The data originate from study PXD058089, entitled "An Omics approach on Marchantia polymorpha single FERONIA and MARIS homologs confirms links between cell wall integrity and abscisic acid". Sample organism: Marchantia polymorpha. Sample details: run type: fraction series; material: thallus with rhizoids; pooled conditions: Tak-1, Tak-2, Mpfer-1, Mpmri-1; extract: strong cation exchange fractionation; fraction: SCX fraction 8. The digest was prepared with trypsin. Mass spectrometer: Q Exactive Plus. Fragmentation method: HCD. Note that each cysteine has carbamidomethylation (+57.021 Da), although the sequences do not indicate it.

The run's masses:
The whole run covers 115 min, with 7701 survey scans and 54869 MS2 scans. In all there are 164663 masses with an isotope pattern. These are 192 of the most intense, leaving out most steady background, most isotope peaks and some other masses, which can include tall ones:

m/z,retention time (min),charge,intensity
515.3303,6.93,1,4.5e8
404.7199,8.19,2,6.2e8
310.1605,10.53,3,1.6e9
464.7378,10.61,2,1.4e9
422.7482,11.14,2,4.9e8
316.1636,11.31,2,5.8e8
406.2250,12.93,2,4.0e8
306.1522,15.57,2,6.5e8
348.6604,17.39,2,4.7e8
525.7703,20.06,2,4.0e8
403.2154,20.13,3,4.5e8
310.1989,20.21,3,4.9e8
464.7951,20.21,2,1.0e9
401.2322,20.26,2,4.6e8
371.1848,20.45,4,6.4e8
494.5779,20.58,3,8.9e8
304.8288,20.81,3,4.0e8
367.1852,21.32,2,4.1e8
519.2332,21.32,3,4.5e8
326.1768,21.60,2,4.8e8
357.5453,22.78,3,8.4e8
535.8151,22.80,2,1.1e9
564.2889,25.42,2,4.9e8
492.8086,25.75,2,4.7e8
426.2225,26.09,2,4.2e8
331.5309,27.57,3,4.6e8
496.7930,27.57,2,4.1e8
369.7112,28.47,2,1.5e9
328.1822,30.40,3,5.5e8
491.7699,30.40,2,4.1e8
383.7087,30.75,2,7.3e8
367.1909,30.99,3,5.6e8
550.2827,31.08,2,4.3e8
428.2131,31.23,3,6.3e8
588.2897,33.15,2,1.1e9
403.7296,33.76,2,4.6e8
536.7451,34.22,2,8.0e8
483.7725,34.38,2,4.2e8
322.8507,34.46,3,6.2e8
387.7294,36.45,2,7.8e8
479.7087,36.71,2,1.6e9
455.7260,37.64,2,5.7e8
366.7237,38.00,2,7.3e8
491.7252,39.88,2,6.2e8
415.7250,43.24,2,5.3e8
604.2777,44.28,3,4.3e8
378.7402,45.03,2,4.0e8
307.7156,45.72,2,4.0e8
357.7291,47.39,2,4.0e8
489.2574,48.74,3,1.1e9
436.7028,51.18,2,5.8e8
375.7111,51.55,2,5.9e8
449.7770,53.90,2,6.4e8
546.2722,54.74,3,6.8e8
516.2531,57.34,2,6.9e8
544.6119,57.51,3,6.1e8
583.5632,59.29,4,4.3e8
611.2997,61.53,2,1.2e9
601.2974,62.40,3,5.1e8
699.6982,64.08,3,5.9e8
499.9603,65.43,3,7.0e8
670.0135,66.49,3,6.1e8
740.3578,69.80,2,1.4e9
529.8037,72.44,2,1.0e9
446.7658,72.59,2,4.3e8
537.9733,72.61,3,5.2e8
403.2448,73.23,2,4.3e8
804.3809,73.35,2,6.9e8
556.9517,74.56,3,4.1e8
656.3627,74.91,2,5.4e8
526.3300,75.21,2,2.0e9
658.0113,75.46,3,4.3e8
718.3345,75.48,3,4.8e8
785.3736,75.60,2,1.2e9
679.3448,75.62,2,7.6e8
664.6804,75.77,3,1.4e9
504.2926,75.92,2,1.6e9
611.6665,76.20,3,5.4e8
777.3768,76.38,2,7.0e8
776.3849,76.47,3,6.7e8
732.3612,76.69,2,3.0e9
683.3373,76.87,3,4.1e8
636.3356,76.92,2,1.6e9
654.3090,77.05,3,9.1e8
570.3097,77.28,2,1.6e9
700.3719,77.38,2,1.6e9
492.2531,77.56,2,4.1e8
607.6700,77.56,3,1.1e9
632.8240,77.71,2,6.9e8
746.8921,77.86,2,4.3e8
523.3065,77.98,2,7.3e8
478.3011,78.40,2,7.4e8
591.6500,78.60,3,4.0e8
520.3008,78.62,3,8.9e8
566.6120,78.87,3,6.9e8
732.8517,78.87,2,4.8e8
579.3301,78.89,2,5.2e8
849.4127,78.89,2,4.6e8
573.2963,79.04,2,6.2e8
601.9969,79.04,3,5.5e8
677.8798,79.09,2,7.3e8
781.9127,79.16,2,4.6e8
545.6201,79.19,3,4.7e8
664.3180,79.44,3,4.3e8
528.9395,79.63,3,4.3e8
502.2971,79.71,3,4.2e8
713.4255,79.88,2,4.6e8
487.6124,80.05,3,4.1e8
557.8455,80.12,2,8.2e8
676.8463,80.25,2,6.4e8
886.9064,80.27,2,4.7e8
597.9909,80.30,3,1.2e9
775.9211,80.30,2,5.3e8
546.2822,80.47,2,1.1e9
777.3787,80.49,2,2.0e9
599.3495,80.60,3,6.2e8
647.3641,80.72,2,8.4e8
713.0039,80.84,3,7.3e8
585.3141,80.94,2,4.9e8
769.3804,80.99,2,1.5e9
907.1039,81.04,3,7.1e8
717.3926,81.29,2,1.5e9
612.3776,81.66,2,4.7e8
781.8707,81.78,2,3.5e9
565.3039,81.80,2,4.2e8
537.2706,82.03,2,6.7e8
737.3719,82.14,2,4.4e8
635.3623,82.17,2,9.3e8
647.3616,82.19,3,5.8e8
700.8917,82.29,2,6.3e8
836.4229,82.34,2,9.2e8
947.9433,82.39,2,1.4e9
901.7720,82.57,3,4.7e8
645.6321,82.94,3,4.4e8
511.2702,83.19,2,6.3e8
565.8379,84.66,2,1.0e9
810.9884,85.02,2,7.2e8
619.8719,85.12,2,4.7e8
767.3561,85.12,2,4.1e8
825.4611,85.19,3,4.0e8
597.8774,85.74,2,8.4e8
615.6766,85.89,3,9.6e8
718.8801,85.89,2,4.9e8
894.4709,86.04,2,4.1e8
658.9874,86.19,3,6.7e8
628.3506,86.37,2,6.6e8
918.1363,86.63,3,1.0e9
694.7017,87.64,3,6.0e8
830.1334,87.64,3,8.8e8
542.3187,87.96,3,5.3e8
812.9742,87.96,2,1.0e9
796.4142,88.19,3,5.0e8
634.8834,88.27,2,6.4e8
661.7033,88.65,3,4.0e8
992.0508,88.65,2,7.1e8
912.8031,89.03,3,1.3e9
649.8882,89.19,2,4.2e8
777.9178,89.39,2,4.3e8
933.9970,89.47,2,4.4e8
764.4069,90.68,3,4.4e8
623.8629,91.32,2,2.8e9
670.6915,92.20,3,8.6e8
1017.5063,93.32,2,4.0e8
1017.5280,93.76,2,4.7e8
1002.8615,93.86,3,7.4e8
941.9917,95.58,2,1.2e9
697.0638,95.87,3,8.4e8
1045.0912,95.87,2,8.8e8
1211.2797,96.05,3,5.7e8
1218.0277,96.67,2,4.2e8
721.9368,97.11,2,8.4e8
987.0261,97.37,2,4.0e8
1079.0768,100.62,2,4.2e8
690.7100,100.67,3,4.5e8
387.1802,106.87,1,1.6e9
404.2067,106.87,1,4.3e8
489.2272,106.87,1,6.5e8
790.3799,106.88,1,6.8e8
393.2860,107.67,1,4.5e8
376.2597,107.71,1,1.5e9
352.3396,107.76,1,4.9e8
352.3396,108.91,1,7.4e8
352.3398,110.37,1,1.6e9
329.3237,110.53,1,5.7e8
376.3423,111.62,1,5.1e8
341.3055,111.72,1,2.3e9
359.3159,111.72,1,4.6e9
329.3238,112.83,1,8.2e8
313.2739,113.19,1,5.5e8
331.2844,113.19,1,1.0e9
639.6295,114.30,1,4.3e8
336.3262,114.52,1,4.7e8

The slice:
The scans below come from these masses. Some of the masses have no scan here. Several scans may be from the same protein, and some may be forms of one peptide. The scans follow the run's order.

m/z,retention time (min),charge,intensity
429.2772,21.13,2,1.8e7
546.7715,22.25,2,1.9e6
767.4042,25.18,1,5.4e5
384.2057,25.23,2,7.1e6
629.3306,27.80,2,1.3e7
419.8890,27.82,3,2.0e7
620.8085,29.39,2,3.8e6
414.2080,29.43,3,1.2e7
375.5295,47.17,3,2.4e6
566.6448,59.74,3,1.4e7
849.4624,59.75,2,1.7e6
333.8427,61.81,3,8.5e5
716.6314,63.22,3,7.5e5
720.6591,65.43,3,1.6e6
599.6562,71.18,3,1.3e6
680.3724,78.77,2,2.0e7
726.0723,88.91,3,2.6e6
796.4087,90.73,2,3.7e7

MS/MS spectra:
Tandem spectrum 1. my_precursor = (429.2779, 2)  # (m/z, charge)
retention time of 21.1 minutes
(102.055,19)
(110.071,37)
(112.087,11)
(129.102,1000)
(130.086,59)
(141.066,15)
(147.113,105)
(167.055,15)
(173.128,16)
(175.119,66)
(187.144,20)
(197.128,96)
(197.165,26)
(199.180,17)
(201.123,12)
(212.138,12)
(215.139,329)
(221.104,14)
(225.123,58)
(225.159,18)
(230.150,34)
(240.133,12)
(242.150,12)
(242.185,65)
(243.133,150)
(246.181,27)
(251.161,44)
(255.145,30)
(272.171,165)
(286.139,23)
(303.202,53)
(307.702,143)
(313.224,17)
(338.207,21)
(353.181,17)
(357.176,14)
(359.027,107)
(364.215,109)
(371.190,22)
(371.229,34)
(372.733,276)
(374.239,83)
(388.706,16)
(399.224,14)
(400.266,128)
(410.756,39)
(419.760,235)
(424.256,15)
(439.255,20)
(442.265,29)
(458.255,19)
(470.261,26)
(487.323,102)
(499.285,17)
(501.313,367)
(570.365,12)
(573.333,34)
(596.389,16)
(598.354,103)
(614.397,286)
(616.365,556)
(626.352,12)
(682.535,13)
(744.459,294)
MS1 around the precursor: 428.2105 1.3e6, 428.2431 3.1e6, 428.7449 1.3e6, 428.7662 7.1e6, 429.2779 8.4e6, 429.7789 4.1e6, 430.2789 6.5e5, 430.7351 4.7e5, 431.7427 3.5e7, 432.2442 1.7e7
Suggested sequence: IKEIAGVK (confidence 99%)
Source protein: Thioredoxin reductase (AXG93_4773s1310, A0A176WIW9)
Assigned peaks:
147.113,y1
246.181,y2
303.202,y3
374.239,y4
487.323,y5
616.365,y6
744.459,y7
372.733,y7 2+
242.185,b2
371.229,b3
129.102,y1-H2O
130.086,y1-NH3
598.354,y6-H2O
225.159,b2-NH3
242.150,IAG internal
371.190,EIAG internal
442.265,KEIA internal
102.055,E immonium

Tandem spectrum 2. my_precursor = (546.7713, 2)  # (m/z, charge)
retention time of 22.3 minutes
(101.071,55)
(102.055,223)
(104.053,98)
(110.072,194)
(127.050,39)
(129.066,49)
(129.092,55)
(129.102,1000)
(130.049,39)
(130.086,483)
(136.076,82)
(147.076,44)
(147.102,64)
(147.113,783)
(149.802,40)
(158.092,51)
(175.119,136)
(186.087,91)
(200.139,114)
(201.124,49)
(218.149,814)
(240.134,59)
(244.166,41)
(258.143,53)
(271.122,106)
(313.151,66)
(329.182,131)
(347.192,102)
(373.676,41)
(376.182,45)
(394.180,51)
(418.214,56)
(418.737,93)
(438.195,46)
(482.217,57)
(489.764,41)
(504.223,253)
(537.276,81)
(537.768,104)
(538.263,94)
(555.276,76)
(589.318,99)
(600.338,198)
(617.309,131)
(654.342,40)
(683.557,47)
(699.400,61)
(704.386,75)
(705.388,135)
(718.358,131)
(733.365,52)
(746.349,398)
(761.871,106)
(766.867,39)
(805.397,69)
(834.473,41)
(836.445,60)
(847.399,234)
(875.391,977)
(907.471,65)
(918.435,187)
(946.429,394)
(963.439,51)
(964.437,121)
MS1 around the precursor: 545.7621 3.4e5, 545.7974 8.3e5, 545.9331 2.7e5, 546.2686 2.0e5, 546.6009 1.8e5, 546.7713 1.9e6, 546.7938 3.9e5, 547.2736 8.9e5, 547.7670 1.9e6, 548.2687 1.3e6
Suggested sequence: MRTDLEEAK (confidence 99%)
Source protein: Uncharacterized protein (MARPO_0012s0190, A0A2R6XJF7)
Assigned peaks:
147.113,y1
218.149,y2
347.192,y3
589.318,y5
805.397,y7
504.223,b4
617.309,b5
746.349,b6
373.676,b6 2+
875.391,b7
438.195,b7 2+
946.429,b8
129.102,y1-H2O
130.086,y1-NH3
200.139,y2-H2O
201.124,y2-NH3
329.182,y3-H2O
271.122,b2-NH3
718.358,a6
847.399,a7
918.435,a8
537.768,p-H2O 2+
538.263,p-NH3 2+
102.055,E immonium
104.053,M immonium

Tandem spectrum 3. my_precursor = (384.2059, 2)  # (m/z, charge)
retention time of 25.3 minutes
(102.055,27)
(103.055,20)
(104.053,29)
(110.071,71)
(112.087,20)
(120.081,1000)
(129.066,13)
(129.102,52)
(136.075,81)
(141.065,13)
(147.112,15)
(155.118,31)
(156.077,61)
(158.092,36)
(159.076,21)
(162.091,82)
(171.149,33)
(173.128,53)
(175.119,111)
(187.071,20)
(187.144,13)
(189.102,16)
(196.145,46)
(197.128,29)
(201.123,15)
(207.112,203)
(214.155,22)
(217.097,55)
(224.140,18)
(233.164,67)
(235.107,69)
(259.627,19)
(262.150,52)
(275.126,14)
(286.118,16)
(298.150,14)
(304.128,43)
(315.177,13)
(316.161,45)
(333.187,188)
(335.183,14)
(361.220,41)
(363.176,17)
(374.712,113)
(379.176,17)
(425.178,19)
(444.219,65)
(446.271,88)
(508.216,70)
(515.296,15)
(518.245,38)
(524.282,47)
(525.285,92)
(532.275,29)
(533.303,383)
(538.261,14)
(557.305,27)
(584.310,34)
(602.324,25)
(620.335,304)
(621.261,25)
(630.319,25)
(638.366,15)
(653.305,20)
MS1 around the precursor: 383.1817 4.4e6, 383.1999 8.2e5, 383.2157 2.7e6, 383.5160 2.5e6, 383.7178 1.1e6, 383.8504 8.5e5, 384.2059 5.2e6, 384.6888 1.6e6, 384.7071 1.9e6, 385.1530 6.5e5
Suggested sequence: FSSIGTR (confidence 90%)
Source protein: Uncharacterized protein (MARPO_0012s0190, A0A2R6XJF7)
Assigned peaks:
175.119,y1
333.187,y3
446.271,y4
533.303,y5
620.335,y6
235.107,b2
158.092,y1-NH3
315.177,y3-H2O
316.161,y3-NH3
515.296,y5-H2O
602.324,y6-H2O
217.097,b2-H2O
304.128,b3-H2O
207.112,a2
141.065,GT-H2O internal
159.076,GT internal
173.128,SI-CO internal
201.123,SI internal
112.087,R-NH3 immonium
120.081,F immonium

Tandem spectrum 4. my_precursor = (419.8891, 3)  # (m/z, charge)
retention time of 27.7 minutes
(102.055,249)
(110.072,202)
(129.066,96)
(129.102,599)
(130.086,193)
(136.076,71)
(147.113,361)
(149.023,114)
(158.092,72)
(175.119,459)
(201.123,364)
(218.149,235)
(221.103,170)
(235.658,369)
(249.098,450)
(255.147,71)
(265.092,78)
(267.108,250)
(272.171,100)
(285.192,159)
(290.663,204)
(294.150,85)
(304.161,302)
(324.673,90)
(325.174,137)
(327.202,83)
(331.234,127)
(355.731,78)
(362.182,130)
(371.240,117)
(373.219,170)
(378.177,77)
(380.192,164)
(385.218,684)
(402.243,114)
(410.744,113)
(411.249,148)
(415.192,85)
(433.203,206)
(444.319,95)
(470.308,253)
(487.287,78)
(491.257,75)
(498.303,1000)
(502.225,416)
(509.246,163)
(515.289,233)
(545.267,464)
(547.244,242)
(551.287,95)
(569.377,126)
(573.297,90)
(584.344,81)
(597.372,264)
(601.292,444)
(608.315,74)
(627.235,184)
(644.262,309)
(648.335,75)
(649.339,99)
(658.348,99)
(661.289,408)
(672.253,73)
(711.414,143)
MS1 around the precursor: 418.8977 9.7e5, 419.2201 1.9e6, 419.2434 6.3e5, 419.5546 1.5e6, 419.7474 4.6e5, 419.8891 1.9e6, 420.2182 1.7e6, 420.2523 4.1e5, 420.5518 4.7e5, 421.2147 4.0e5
Suggested sequence: LRDIVNNEER (confidence 99%)
Source protein: Thioredoxin reductase (AXG93_4773s1310, A0A176WIW9)
Assigned peaks:
175.119,y1
304.161,y2
433.203,y3
547.244,y4
661.289,y5
385.218,b3
498.303,b4
597.372,b5
711.414,b6
158.092,y1-NH3
415.192,y3-H2O
644.262,y5-NH3
470.308,a4
569.377,a5
327.202,IVN internal
102.055,E immonium

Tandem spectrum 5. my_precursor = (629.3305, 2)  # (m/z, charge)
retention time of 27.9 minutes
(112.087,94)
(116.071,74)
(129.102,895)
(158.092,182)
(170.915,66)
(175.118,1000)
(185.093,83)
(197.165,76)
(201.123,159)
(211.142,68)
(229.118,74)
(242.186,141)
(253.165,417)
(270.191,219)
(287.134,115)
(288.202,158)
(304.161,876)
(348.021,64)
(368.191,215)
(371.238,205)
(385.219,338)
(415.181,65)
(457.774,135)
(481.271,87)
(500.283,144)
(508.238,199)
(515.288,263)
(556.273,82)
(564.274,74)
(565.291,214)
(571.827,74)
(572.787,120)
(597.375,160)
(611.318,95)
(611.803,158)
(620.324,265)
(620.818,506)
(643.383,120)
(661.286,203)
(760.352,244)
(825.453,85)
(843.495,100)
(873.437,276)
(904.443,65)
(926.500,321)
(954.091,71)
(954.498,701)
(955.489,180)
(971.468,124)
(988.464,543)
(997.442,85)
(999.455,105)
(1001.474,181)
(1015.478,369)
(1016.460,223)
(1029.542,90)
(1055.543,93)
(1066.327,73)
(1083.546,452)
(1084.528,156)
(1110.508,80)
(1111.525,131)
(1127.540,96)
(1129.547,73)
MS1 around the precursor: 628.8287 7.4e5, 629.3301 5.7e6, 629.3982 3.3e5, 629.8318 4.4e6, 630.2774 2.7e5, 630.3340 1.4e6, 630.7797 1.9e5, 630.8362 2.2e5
Same neutral mass as scan 4, at another charge and at about the same time. Shared peaks include scan 4's b3, b5, y1, y2 and y5.
Suggested sequence: LRDIVNNEER (confidence 99%)
Source protein: Thioredoxin reductase (AXG93_4773s1310, A0A176WIW9)
Assigned peaks:
175.118,y1
304.161,y2
661.286,y5
760.352,y6
873.437,y7
988.464,y8
572.787,y9 2+
270.191,b2
385.219,b3
597.375,b5
825.453,b7
954.498,b8
1083.546,b9
158.092,y1-NH3
287.134,y2-NH3
1127.540,y9-NH3
564.274,y9-NH3 2+
253.165,b2-NH3
368.191,b3-NH3
481.271,b4-NH3
926.500,a8
1055.543,a9
620.324,p-H2O 2+
620.818,p-NH3 2+
201.123,DI-CO internal
229.118,DI internal
112.087,R-NH3 immonium

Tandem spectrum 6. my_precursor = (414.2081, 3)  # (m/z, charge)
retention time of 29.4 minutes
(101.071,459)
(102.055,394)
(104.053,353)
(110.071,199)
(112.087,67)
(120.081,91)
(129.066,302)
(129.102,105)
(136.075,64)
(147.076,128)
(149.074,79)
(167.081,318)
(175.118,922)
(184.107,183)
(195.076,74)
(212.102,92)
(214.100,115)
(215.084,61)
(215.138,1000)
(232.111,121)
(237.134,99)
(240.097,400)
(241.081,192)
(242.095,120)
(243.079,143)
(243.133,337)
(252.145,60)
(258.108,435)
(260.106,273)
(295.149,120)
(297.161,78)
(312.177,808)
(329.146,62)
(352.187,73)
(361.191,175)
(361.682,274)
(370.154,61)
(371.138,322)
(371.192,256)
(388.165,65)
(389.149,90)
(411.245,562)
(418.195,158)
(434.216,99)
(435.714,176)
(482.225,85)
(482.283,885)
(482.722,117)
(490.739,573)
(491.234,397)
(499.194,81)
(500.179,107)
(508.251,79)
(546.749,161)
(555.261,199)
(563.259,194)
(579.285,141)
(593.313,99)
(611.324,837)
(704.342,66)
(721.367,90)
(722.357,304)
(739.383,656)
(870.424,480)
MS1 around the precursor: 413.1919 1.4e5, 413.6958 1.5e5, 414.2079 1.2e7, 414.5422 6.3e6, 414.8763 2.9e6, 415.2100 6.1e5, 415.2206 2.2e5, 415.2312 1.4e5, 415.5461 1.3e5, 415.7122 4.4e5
Suggested sequence: IEQMQEAVHR (confidence 99%)
Source protein: Uncharacterized protein (MARPO_0012s0190, A0A2R6XJF7)
Assigned peaks:
175.118,y1
312.177,y2
411.245,y3
482.283,y4
611.324,y5
739.383,y6
870.424,y7
435.714,y7 2+
243.133,b2
371.192,b3
295.149,y2-NH3
593.313,y5-H2O
297.161,y5-H2O 2+
721.367,y6-H2O
722.357,y6-NH3
361.191,y6-H2O 2+
361.682,y6-NH3 2+
490.739,y8-H2O 2+
491.234,y8-NH3 2+
555.261,y9-H2O 2+
215.138,a2
232.111,QM-CO internal
237.134,VH internal
240.097,EQ-H2O internal
258.108,EQ internal
260.106,QM internal
329.146,QEA internal
371.138,EQM-H2O internal
388.165,QMQ internal
389.149,EQM internal
101.071,Q immonium
102.055,E immonium
104.053,M immonium
110.071,H immonium
112.087,R-NH3 immonium

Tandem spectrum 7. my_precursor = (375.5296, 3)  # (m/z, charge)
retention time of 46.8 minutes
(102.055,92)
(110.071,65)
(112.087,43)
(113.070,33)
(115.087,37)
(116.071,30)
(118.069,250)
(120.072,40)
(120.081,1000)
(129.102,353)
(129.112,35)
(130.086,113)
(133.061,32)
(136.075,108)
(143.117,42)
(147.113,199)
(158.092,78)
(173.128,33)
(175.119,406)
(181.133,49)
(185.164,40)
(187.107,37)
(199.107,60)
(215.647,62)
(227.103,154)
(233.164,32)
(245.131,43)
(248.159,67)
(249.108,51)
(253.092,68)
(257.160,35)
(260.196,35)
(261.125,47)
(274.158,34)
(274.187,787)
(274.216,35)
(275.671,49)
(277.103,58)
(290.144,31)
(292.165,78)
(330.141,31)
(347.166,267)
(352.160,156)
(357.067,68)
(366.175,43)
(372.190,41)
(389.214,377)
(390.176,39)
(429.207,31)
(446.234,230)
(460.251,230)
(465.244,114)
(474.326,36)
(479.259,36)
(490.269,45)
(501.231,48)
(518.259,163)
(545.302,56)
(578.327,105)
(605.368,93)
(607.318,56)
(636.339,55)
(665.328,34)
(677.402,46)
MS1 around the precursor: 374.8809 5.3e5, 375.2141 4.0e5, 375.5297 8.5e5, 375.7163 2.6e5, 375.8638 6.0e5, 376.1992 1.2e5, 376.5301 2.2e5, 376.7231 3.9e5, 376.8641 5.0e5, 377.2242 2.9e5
Suggested sequence: KYPEFADVR (confidence 99%)
Source protein: Cytochrome c-type biogenesis protein H TPR domain-containing protein (AXG93_2528s1230, A0A176WNM6)
Assigned peaks:
175.119,y1
274.187,y2
460.251,y4
607.318,y5
292.165,b2
389.214,b3
518.259,b4
665.328,b5
158.092,y1-NH3
257.160,y2-NH3
372.190,b3-NH3
501.231,b4-NH3
199.107,PE-CO internal
227.103,PE internal
261.125,YP internal
102.055,E immonium
112.087,R-NH3 immonium
120.081,F immonium
129.112,R immonium
136.075,Y immonium

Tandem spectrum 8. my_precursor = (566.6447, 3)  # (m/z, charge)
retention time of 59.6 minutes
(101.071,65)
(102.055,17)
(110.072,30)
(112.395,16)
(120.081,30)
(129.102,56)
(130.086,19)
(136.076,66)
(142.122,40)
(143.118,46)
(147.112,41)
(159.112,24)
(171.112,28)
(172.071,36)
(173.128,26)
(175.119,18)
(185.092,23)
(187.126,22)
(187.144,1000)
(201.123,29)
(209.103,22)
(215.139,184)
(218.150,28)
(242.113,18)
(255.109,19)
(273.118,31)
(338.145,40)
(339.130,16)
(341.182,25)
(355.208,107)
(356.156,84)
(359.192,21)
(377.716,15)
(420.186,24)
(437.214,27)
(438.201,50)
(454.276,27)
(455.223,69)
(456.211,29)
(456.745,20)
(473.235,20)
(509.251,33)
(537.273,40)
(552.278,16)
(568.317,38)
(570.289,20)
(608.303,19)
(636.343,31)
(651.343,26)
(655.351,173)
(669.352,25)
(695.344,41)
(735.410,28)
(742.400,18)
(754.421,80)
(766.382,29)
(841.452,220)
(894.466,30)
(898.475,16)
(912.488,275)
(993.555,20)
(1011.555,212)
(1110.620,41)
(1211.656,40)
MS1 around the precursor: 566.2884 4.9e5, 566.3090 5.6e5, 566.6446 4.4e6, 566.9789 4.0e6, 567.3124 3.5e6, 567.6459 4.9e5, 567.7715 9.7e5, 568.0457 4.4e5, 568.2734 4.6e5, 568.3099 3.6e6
Suggested sequence: TINGTTVVASVSNVHAK (confidence 99%)
Source protein: Uncharacterized protein (MARPO_0012s0190, A0A2R6XJF7)
Assigned peaks:
147.112,y1
218.150,y2
355.208,y3
454.276,y4
568.317,y5
655.351,y6
754.421,y7
377.716,y7 2+
841.452,y8
912.488,y9
456.745,y9 2+
1011.555,y10
1110.620,y11
742.400,y15 2+
215.139,b2
129.102,y1-H2O
130.086,y1-NH3
201.123,y2-NH3
993.555,y10-H2O
570.289,b6-H2O
669.352,b7-H2O
187.144,a2
143.118,VA-CO internal
171.112,VA internal
172.071,NG internal
209.103,HA internal
255.109,NGT-H2O internal
273.118,NGT internal
359.192,GTTV internal
110.072,H immonium

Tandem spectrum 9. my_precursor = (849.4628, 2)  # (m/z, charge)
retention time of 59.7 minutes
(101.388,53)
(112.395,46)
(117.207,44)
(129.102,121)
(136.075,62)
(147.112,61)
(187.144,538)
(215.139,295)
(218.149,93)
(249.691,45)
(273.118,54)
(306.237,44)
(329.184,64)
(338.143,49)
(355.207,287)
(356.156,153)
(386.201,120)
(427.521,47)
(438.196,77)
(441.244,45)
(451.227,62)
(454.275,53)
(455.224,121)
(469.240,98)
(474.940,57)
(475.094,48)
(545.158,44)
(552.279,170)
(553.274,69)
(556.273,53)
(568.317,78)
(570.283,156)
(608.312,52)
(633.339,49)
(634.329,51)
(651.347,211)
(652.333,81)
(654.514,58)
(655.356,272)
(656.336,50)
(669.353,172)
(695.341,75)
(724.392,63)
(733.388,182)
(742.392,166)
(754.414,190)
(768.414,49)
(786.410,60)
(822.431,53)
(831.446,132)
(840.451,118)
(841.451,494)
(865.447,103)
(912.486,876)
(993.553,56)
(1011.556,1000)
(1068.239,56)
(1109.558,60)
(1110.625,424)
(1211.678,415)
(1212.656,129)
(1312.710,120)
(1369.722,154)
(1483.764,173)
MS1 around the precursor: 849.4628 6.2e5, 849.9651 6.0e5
Same neutral mass as scan 8, in a different charge state and at about the same time. The peaks in common include scan 8's y5, y6, y7, y8, y9, y10, y11 and y15 2+.
Suggested sequence: TINGTTVVASVSNVHAK (confidence 99%)
Source protein: Uncharacterized protein (MARPO_0012s0190, A0A2R6XJF7)
Assigned peaks:
147.112,y1
218.149,y2
355.207,y3
454.275,y4
568.317,y5
655.356,y6
754.414,y7
841.451,y8
912.486,y9
1011.556,y10
1110.625,y11
1211.678,y12
1312.710,y13
1369.722,y14
1483.764,y15
742.392,y15 2+
215.139,b2
329.184,b3
386.201,b4
129.102,y1-H2O
993.553,y10-H2O
733.388,y15-H2O 2+
469.240,b5-H2O
570.283,b6-H2O
669.353,b7-H2O
768.414,b8-H2O
187.144,a2
840.451,p-H2O 2+
273.118,NGT internal

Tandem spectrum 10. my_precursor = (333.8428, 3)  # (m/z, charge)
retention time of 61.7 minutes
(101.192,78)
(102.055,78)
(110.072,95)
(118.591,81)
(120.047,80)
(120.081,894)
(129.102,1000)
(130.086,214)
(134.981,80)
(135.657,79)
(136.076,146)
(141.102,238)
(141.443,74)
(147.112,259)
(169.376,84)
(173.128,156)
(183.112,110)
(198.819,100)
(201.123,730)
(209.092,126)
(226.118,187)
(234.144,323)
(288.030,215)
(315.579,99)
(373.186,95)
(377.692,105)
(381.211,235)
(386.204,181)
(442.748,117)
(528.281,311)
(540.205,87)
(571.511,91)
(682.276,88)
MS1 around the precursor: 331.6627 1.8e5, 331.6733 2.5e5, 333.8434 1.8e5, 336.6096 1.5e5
Suggested sequence: DLDKFFSK (confidence 98%)
Source protein: Cytochrome P450 (AXG93_2407s1080, A0A176W401)
Assigned peaks:
147.112,y1
234.144,y2
381.211,y3
528.281,y4
386.204,y6 2+
442.748,y7 2+
129.102,y1-H2O
130.086,y1-NH3
377.692,y6-NH3 2+
201.123,a2
120.081,F immonium

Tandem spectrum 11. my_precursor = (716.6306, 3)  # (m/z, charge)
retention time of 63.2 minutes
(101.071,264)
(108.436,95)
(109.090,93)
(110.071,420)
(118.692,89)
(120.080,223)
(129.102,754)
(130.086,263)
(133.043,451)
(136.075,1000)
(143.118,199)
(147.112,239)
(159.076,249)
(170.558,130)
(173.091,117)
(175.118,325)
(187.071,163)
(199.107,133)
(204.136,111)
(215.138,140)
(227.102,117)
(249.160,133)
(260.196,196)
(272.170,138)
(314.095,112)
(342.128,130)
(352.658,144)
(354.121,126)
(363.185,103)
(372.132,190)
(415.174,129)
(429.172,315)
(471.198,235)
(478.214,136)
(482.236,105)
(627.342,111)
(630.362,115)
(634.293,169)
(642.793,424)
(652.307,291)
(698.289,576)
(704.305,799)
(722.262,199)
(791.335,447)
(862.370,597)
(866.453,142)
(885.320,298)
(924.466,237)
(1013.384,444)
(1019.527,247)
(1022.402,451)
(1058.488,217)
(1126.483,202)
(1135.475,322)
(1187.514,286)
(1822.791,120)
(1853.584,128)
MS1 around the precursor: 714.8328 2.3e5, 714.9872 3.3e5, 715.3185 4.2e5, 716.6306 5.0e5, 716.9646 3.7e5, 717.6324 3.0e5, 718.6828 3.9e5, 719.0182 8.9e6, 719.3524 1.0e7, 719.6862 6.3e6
Suggested sequence: NYHCFYQLCASPEDSEK (confidence 99%)
Source protein: Uncharacterized protein (MARPO_0012s0190, A0A2R6XJF7)
Assigned peaks:
147.112,y1
363.185,y3
478.214,y4
704.305,y6
352.658,y6 2+
791.335,y7
862.370,y8
1022.402,y9
1135.475,y10
415.174,b3
722.262,b5
885.320,b6
1013.384,b7
1126.483,b8
129.102,y1-H2O
130.086,y1-NH3
173.091,y3-H2O 2+
159.076,AS internal
199.107,PE-CO internal
227.102,PE internal
342.128,PED internal
101.071,Q immonium
110.071,H immonium
120.080,F immonium
133.043,C(cam) immonium
136.075,Y immonium

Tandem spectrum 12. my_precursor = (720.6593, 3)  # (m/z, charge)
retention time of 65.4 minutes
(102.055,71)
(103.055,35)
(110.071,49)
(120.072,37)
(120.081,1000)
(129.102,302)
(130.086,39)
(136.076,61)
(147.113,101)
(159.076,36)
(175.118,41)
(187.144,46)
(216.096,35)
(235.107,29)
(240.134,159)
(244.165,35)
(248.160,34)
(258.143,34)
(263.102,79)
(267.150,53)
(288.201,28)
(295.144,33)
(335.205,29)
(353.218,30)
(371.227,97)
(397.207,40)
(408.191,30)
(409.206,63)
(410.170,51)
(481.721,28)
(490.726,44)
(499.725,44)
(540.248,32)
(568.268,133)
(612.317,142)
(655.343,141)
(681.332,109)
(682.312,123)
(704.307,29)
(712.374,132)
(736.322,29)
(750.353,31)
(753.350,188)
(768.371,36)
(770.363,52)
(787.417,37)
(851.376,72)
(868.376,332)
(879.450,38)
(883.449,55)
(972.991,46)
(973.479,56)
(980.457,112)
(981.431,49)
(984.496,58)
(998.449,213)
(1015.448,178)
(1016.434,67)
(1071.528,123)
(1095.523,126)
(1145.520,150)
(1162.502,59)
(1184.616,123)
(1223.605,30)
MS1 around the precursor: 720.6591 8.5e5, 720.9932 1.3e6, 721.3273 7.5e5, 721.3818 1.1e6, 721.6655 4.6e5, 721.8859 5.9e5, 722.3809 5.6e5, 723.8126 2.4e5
Suggested sequence: AGTNSHISTEFFDANGNSYK (confidence 99%)
Source protein: PLAT domain-containing protein (AXG93_4905s1410, A0A679E0R3)
Assigned peaks:
147.113,y1
397.207,y3
568.268,y5
682.312,y6
753.350,y7
868.376,y8
1015.448,y9
1162.502,y10
681.332,b7
768.371,b8
998.449,b10
499.725,b10 2+
1145.520,b11
704.307,b13 2+
129.102,y1-H2O
130.086,y1-NH3
736.322,y7-NH3
750.353,b8-H2O
980.457,b10-H2O
981.431,b10-NH3
490.726,b10-H2O 2+
159.076,GT internal
216.096,TN internal
235.107,FD-CO internal
263.102,FD internal
267.150,FF-CO internal
295.144,FF internal
410.170,FFD internal
102.055,E immonium
110.071,H immonium
120.081,F immonium
136.076,Y immonium
Probably mixed in: EKLSTIDPYFTK/2 at m/z 721.39, with y2 248.160, b2 258.143, b3 371.227, y5 655.343, b7 787.417, y7 883.449, y8 984.496, y9 1071.528, y10 1184.616

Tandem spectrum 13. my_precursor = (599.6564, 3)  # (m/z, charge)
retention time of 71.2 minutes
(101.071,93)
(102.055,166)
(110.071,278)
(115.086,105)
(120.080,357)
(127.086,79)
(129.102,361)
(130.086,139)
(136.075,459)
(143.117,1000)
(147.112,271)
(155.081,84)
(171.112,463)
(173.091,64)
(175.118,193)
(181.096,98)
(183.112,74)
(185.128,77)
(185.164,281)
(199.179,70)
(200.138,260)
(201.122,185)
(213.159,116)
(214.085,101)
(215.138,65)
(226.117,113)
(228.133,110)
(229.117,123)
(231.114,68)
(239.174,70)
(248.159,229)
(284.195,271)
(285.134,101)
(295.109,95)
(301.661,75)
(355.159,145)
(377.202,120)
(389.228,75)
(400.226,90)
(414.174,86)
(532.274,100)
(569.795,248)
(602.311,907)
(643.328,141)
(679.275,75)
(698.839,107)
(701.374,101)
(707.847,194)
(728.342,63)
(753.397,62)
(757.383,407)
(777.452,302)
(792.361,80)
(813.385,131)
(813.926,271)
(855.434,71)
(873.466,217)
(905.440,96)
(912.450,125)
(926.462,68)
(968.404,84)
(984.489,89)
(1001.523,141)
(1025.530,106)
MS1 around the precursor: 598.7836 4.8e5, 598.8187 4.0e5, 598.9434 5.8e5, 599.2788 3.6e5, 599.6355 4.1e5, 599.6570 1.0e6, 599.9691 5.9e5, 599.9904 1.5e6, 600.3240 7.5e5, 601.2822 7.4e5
Suggested sequence: GLLVEFHQTAVPQETK (confidence 99%)
Source protein: Thioredoxin reductase (AXG93_4773s1310, A0A176WIW9)
Assigned peaks:
147.112,y1
248.159,y2
377.202,y3
602.311,y5
301.661,y5 2+
701.374,y6
873.466,y8
1001.523,y9
569.795,y10 2+
643.328,y11 2+
707.847,y12 2+
757.383,y13 2+
813.926,y14 2+
171.112,b2
284.195,b3
1025.530,b9
129.102,y1-H2O
130.086,y1-NH3
984.489,y9-NH3
698.839,y12-H2O 2+
143.117,a2
155.081,TA-H2O internal
173.091,TA internal
185.164,LV-CO internal
201.122,VE-CO internal
213.159,LV internal
226.117,PQ internal
229.117,VE internal
285.134,FH internal
355.159,PQE internal
414.174,EFH internal
101.071,Q immonium
102.055,E immonium
110.071,H immonium
120.080,F immonium

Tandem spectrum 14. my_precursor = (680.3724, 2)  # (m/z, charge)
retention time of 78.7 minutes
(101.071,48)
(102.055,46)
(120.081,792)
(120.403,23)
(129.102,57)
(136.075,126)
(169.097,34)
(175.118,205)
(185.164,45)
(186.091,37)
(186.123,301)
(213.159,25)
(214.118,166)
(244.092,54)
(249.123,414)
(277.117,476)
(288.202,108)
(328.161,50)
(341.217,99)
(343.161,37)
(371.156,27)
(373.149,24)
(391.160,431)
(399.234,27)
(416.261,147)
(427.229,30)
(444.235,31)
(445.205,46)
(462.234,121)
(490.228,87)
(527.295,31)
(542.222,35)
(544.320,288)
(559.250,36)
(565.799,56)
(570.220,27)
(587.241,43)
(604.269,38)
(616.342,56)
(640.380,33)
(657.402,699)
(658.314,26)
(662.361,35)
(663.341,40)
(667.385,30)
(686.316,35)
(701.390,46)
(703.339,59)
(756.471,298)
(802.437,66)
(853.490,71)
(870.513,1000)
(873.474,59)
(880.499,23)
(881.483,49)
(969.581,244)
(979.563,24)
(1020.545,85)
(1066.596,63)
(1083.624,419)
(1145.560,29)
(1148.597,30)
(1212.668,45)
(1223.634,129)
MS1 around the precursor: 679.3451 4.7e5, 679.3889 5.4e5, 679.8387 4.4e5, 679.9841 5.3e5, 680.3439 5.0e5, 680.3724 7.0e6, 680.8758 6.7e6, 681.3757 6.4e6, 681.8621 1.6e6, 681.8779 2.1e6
Suggested sequence: FENVNVLQQLR (confidence 99%)
Source protein: Uncharacterized protein (MARPO_0012s0190, A0A2R6XJF7)
Assigned peaks:
175.118,y1
288.202,y2
416.261,y3
544.320,y4
657.402,y5
756.471,y6
870.513,y7
969.581,y8
1083.624,y9
1212.668,y10
277.117,b2
391.160,b3
490.228,b4
604.269,b5
703.339,b6
399.234,y3-NH3
527.295,y4-NH3
640.380,y5-NH3
853.490,y7-NH3
1066.596,y9-NH3
373.149,b3-H2O
587.241,b5-NH3
686.316,b6-NH3
249.123,a2
462.234,a4
186.123,NV-CO internal
214.118,NV internal
244.092,EN internal
328.161,NVN internal
343.161,ENV internal
427.229,NVNV internal
101.071,Q immonium
102.055,E immonium
120.081,F immonium
Probably mixed in: LVQFATGIENIR/2 at m/z 680.88, with b2 213.159, b3 341.217, y6 701.390, y7 802.437, y8 873.474, y9 1020.545, y10 1148.597

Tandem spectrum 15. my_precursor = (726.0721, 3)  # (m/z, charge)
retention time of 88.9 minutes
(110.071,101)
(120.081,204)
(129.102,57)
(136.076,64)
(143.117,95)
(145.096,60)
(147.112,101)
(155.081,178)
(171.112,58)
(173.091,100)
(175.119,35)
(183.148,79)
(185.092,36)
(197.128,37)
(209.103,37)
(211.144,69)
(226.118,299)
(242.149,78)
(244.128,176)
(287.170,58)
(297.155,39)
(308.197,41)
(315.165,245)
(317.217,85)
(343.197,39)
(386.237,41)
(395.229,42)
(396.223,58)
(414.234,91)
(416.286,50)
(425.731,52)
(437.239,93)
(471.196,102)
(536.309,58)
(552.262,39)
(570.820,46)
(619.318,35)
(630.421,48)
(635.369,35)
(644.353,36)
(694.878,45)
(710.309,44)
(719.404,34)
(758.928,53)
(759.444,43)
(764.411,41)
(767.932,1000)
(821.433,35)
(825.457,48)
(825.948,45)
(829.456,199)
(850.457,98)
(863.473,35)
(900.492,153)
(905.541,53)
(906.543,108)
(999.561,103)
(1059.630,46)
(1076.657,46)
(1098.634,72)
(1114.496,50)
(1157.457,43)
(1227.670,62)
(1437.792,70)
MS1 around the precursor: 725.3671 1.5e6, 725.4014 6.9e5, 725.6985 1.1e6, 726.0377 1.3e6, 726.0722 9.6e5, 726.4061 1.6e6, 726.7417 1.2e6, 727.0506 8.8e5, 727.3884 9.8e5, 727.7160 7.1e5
Suggested sequence: ATAAVLDPPIEVVAPLSHFTK (confidence 99%)
Source protein: 7-cyano-7-deazaguanine synthase (Mp_4g05790, A0AAF6B6S0)
Assigned peaks:
147.112,y1
395.229,y3
619.318,y5
829.456,y7
900.492,y8
999.561,y9
1098.634,y10
1227.670,y11
719.404,y13 2+
767.932,y14 2+
173.091,b2
244.128,b3
315.165,b4
414.234,b5
129.102,y1-H2O
758.928,y14-H2O 2+
155.081,b2-H2O
226.118,b3-H2O
297.155,b4-H2O
396.223,b5-H2O
145.096,a2
287.170,a4
386.237,a5
143.117,AV-CO internal
171.112,AV internal
183.148,PI-CO internal
211.144,PI internal
242.149,AAV internal
308.197,PPI internal
343.197,TAAV internal
437.239,PPIE internal
536.309,PPIEV internal
110.071,H immonium
120.081,F immonium

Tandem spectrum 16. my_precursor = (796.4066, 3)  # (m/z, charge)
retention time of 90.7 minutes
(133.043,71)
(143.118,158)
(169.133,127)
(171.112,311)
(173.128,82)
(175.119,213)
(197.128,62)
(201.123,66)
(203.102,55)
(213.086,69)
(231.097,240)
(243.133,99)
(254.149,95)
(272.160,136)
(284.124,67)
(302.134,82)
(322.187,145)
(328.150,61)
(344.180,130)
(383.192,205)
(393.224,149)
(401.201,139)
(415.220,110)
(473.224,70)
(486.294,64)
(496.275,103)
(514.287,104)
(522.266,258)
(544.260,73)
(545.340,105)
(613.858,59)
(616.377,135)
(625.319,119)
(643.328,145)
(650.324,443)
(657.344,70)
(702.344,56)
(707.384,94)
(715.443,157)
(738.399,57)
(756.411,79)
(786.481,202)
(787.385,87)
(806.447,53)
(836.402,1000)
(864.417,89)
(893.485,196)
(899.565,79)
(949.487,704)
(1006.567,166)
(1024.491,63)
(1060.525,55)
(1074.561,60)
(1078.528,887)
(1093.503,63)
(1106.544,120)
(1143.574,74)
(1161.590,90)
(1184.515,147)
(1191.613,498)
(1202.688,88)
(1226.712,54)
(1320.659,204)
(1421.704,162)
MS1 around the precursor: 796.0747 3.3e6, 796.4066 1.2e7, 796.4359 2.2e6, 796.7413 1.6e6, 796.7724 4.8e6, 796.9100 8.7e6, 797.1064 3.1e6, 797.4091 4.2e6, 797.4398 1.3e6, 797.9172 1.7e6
Suggested sequence: SLDEITHDLCPVLSVQQLYR via the M+1 peak (confidence 90%)
Source protein: Uncharacterized protein (MARPO_0012s0190, A0A2R6XJF7)
Assigned peaks:
175.119,y1
707.384,y5
806.447,y6
893.485,y7
1006.567,y8
1202.688,y10
738.399,y12 2+
201.123,b2
1024.491,b9
1184.515,b10
1106.544,b19 2+
173.128,a2
133.043,C(cam) immonium

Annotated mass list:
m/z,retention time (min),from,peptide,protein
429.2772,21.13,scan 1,IKEIAGVK,Thioredoxin reductase (A0A176WIW9)
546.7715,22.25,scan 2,MRTDLEEAK,Uncharacterized protein (A0A2R6XJF7)
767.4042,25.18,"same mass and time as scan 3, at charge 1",FSSIGTR,Uncharacterized protein (A0A2R6XJF7)
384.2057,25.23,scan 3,FSSIGTR,Uncharacterized protein (A0A2R6XJF7)
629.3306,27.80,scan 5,LRDIVNNEER,Thioredoxin reductase (A0A176WIW9)
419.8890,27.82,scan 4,LRDIVNNEER,Thioredoxin reductase (A0A176WIW9)
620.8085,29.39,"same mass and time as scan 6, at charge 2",IEQMQEAVHR,Uncharacterized protein (A0A2R6XJF7)
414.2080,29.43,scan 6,IEQMQEAVHR,Uncharacterized protein (A0A2R6XJF7)
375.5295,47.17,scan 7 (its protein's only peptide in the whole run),KYPEFADVR,Cytochrome c-type biogenesis protein H TPR domain-containing protein (A0A176WNM6) (rests on one peptide)
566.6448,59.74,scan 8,TINGTTVVASVSNVHAK,Uncharacterized protein (A0A2R6XJF7)
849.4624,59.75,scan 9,TINGTTVVASVSNVHAK,Uncharacterized protein (A0A2R6XJF7)
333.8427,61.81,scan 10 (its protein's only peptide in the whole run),DLDKFFSK,Cytochrome P450 (A0A176W401) (rests on one peptide)
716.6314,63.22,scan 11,NYHCFYQLCASPEDSEK,Uncharacterized protein (A0A2R6XJF7)
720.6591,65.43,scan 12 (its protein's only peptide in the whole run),AGTNSHISTEFFDANGNSYK,PLAT domain-containing protein (A0A679E0R3) (rests on one peptide)
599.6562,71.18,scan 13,GLLVEFHQTAVPQETK,Thioredoxin reductase (A0A176WIW9)
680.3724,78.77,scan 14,FENVNVLQQLR,Uncharacterized protein (A0A2R6XJF7)
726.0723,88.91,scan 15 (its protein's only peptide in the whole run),ATAAVLDPPIEVVAPLSHFTK,7-cyano-7-deazaguanine synthase (A0AAF6B6S0) (rests on one peptide)
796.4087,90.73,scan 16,SLDEITHDLCPVLSVQQLYR via the M+1 peak,Uncharacterized protein (A0A2R6XJF7)

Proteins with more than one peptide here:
- Scans 1, 4, 5 and 13: 3 peptides of Thioredoxin reductase (AXG93_4773s1310, A0A176WIW9). These scans cover residues 355-364, 445-460 and 560-567 of its 580 residues.
- Scans 2, 3, 6, 8, 9, 11, 14 and 16: 7 peptides of Uncharacterized protein (MARPO_0012s0190, A0A2R6XJF7). These scans cover residues 38-54, 252-268, 601-607, 641-651, 910-918, 1026-1035 and 1431-1450 of its 1836 residues.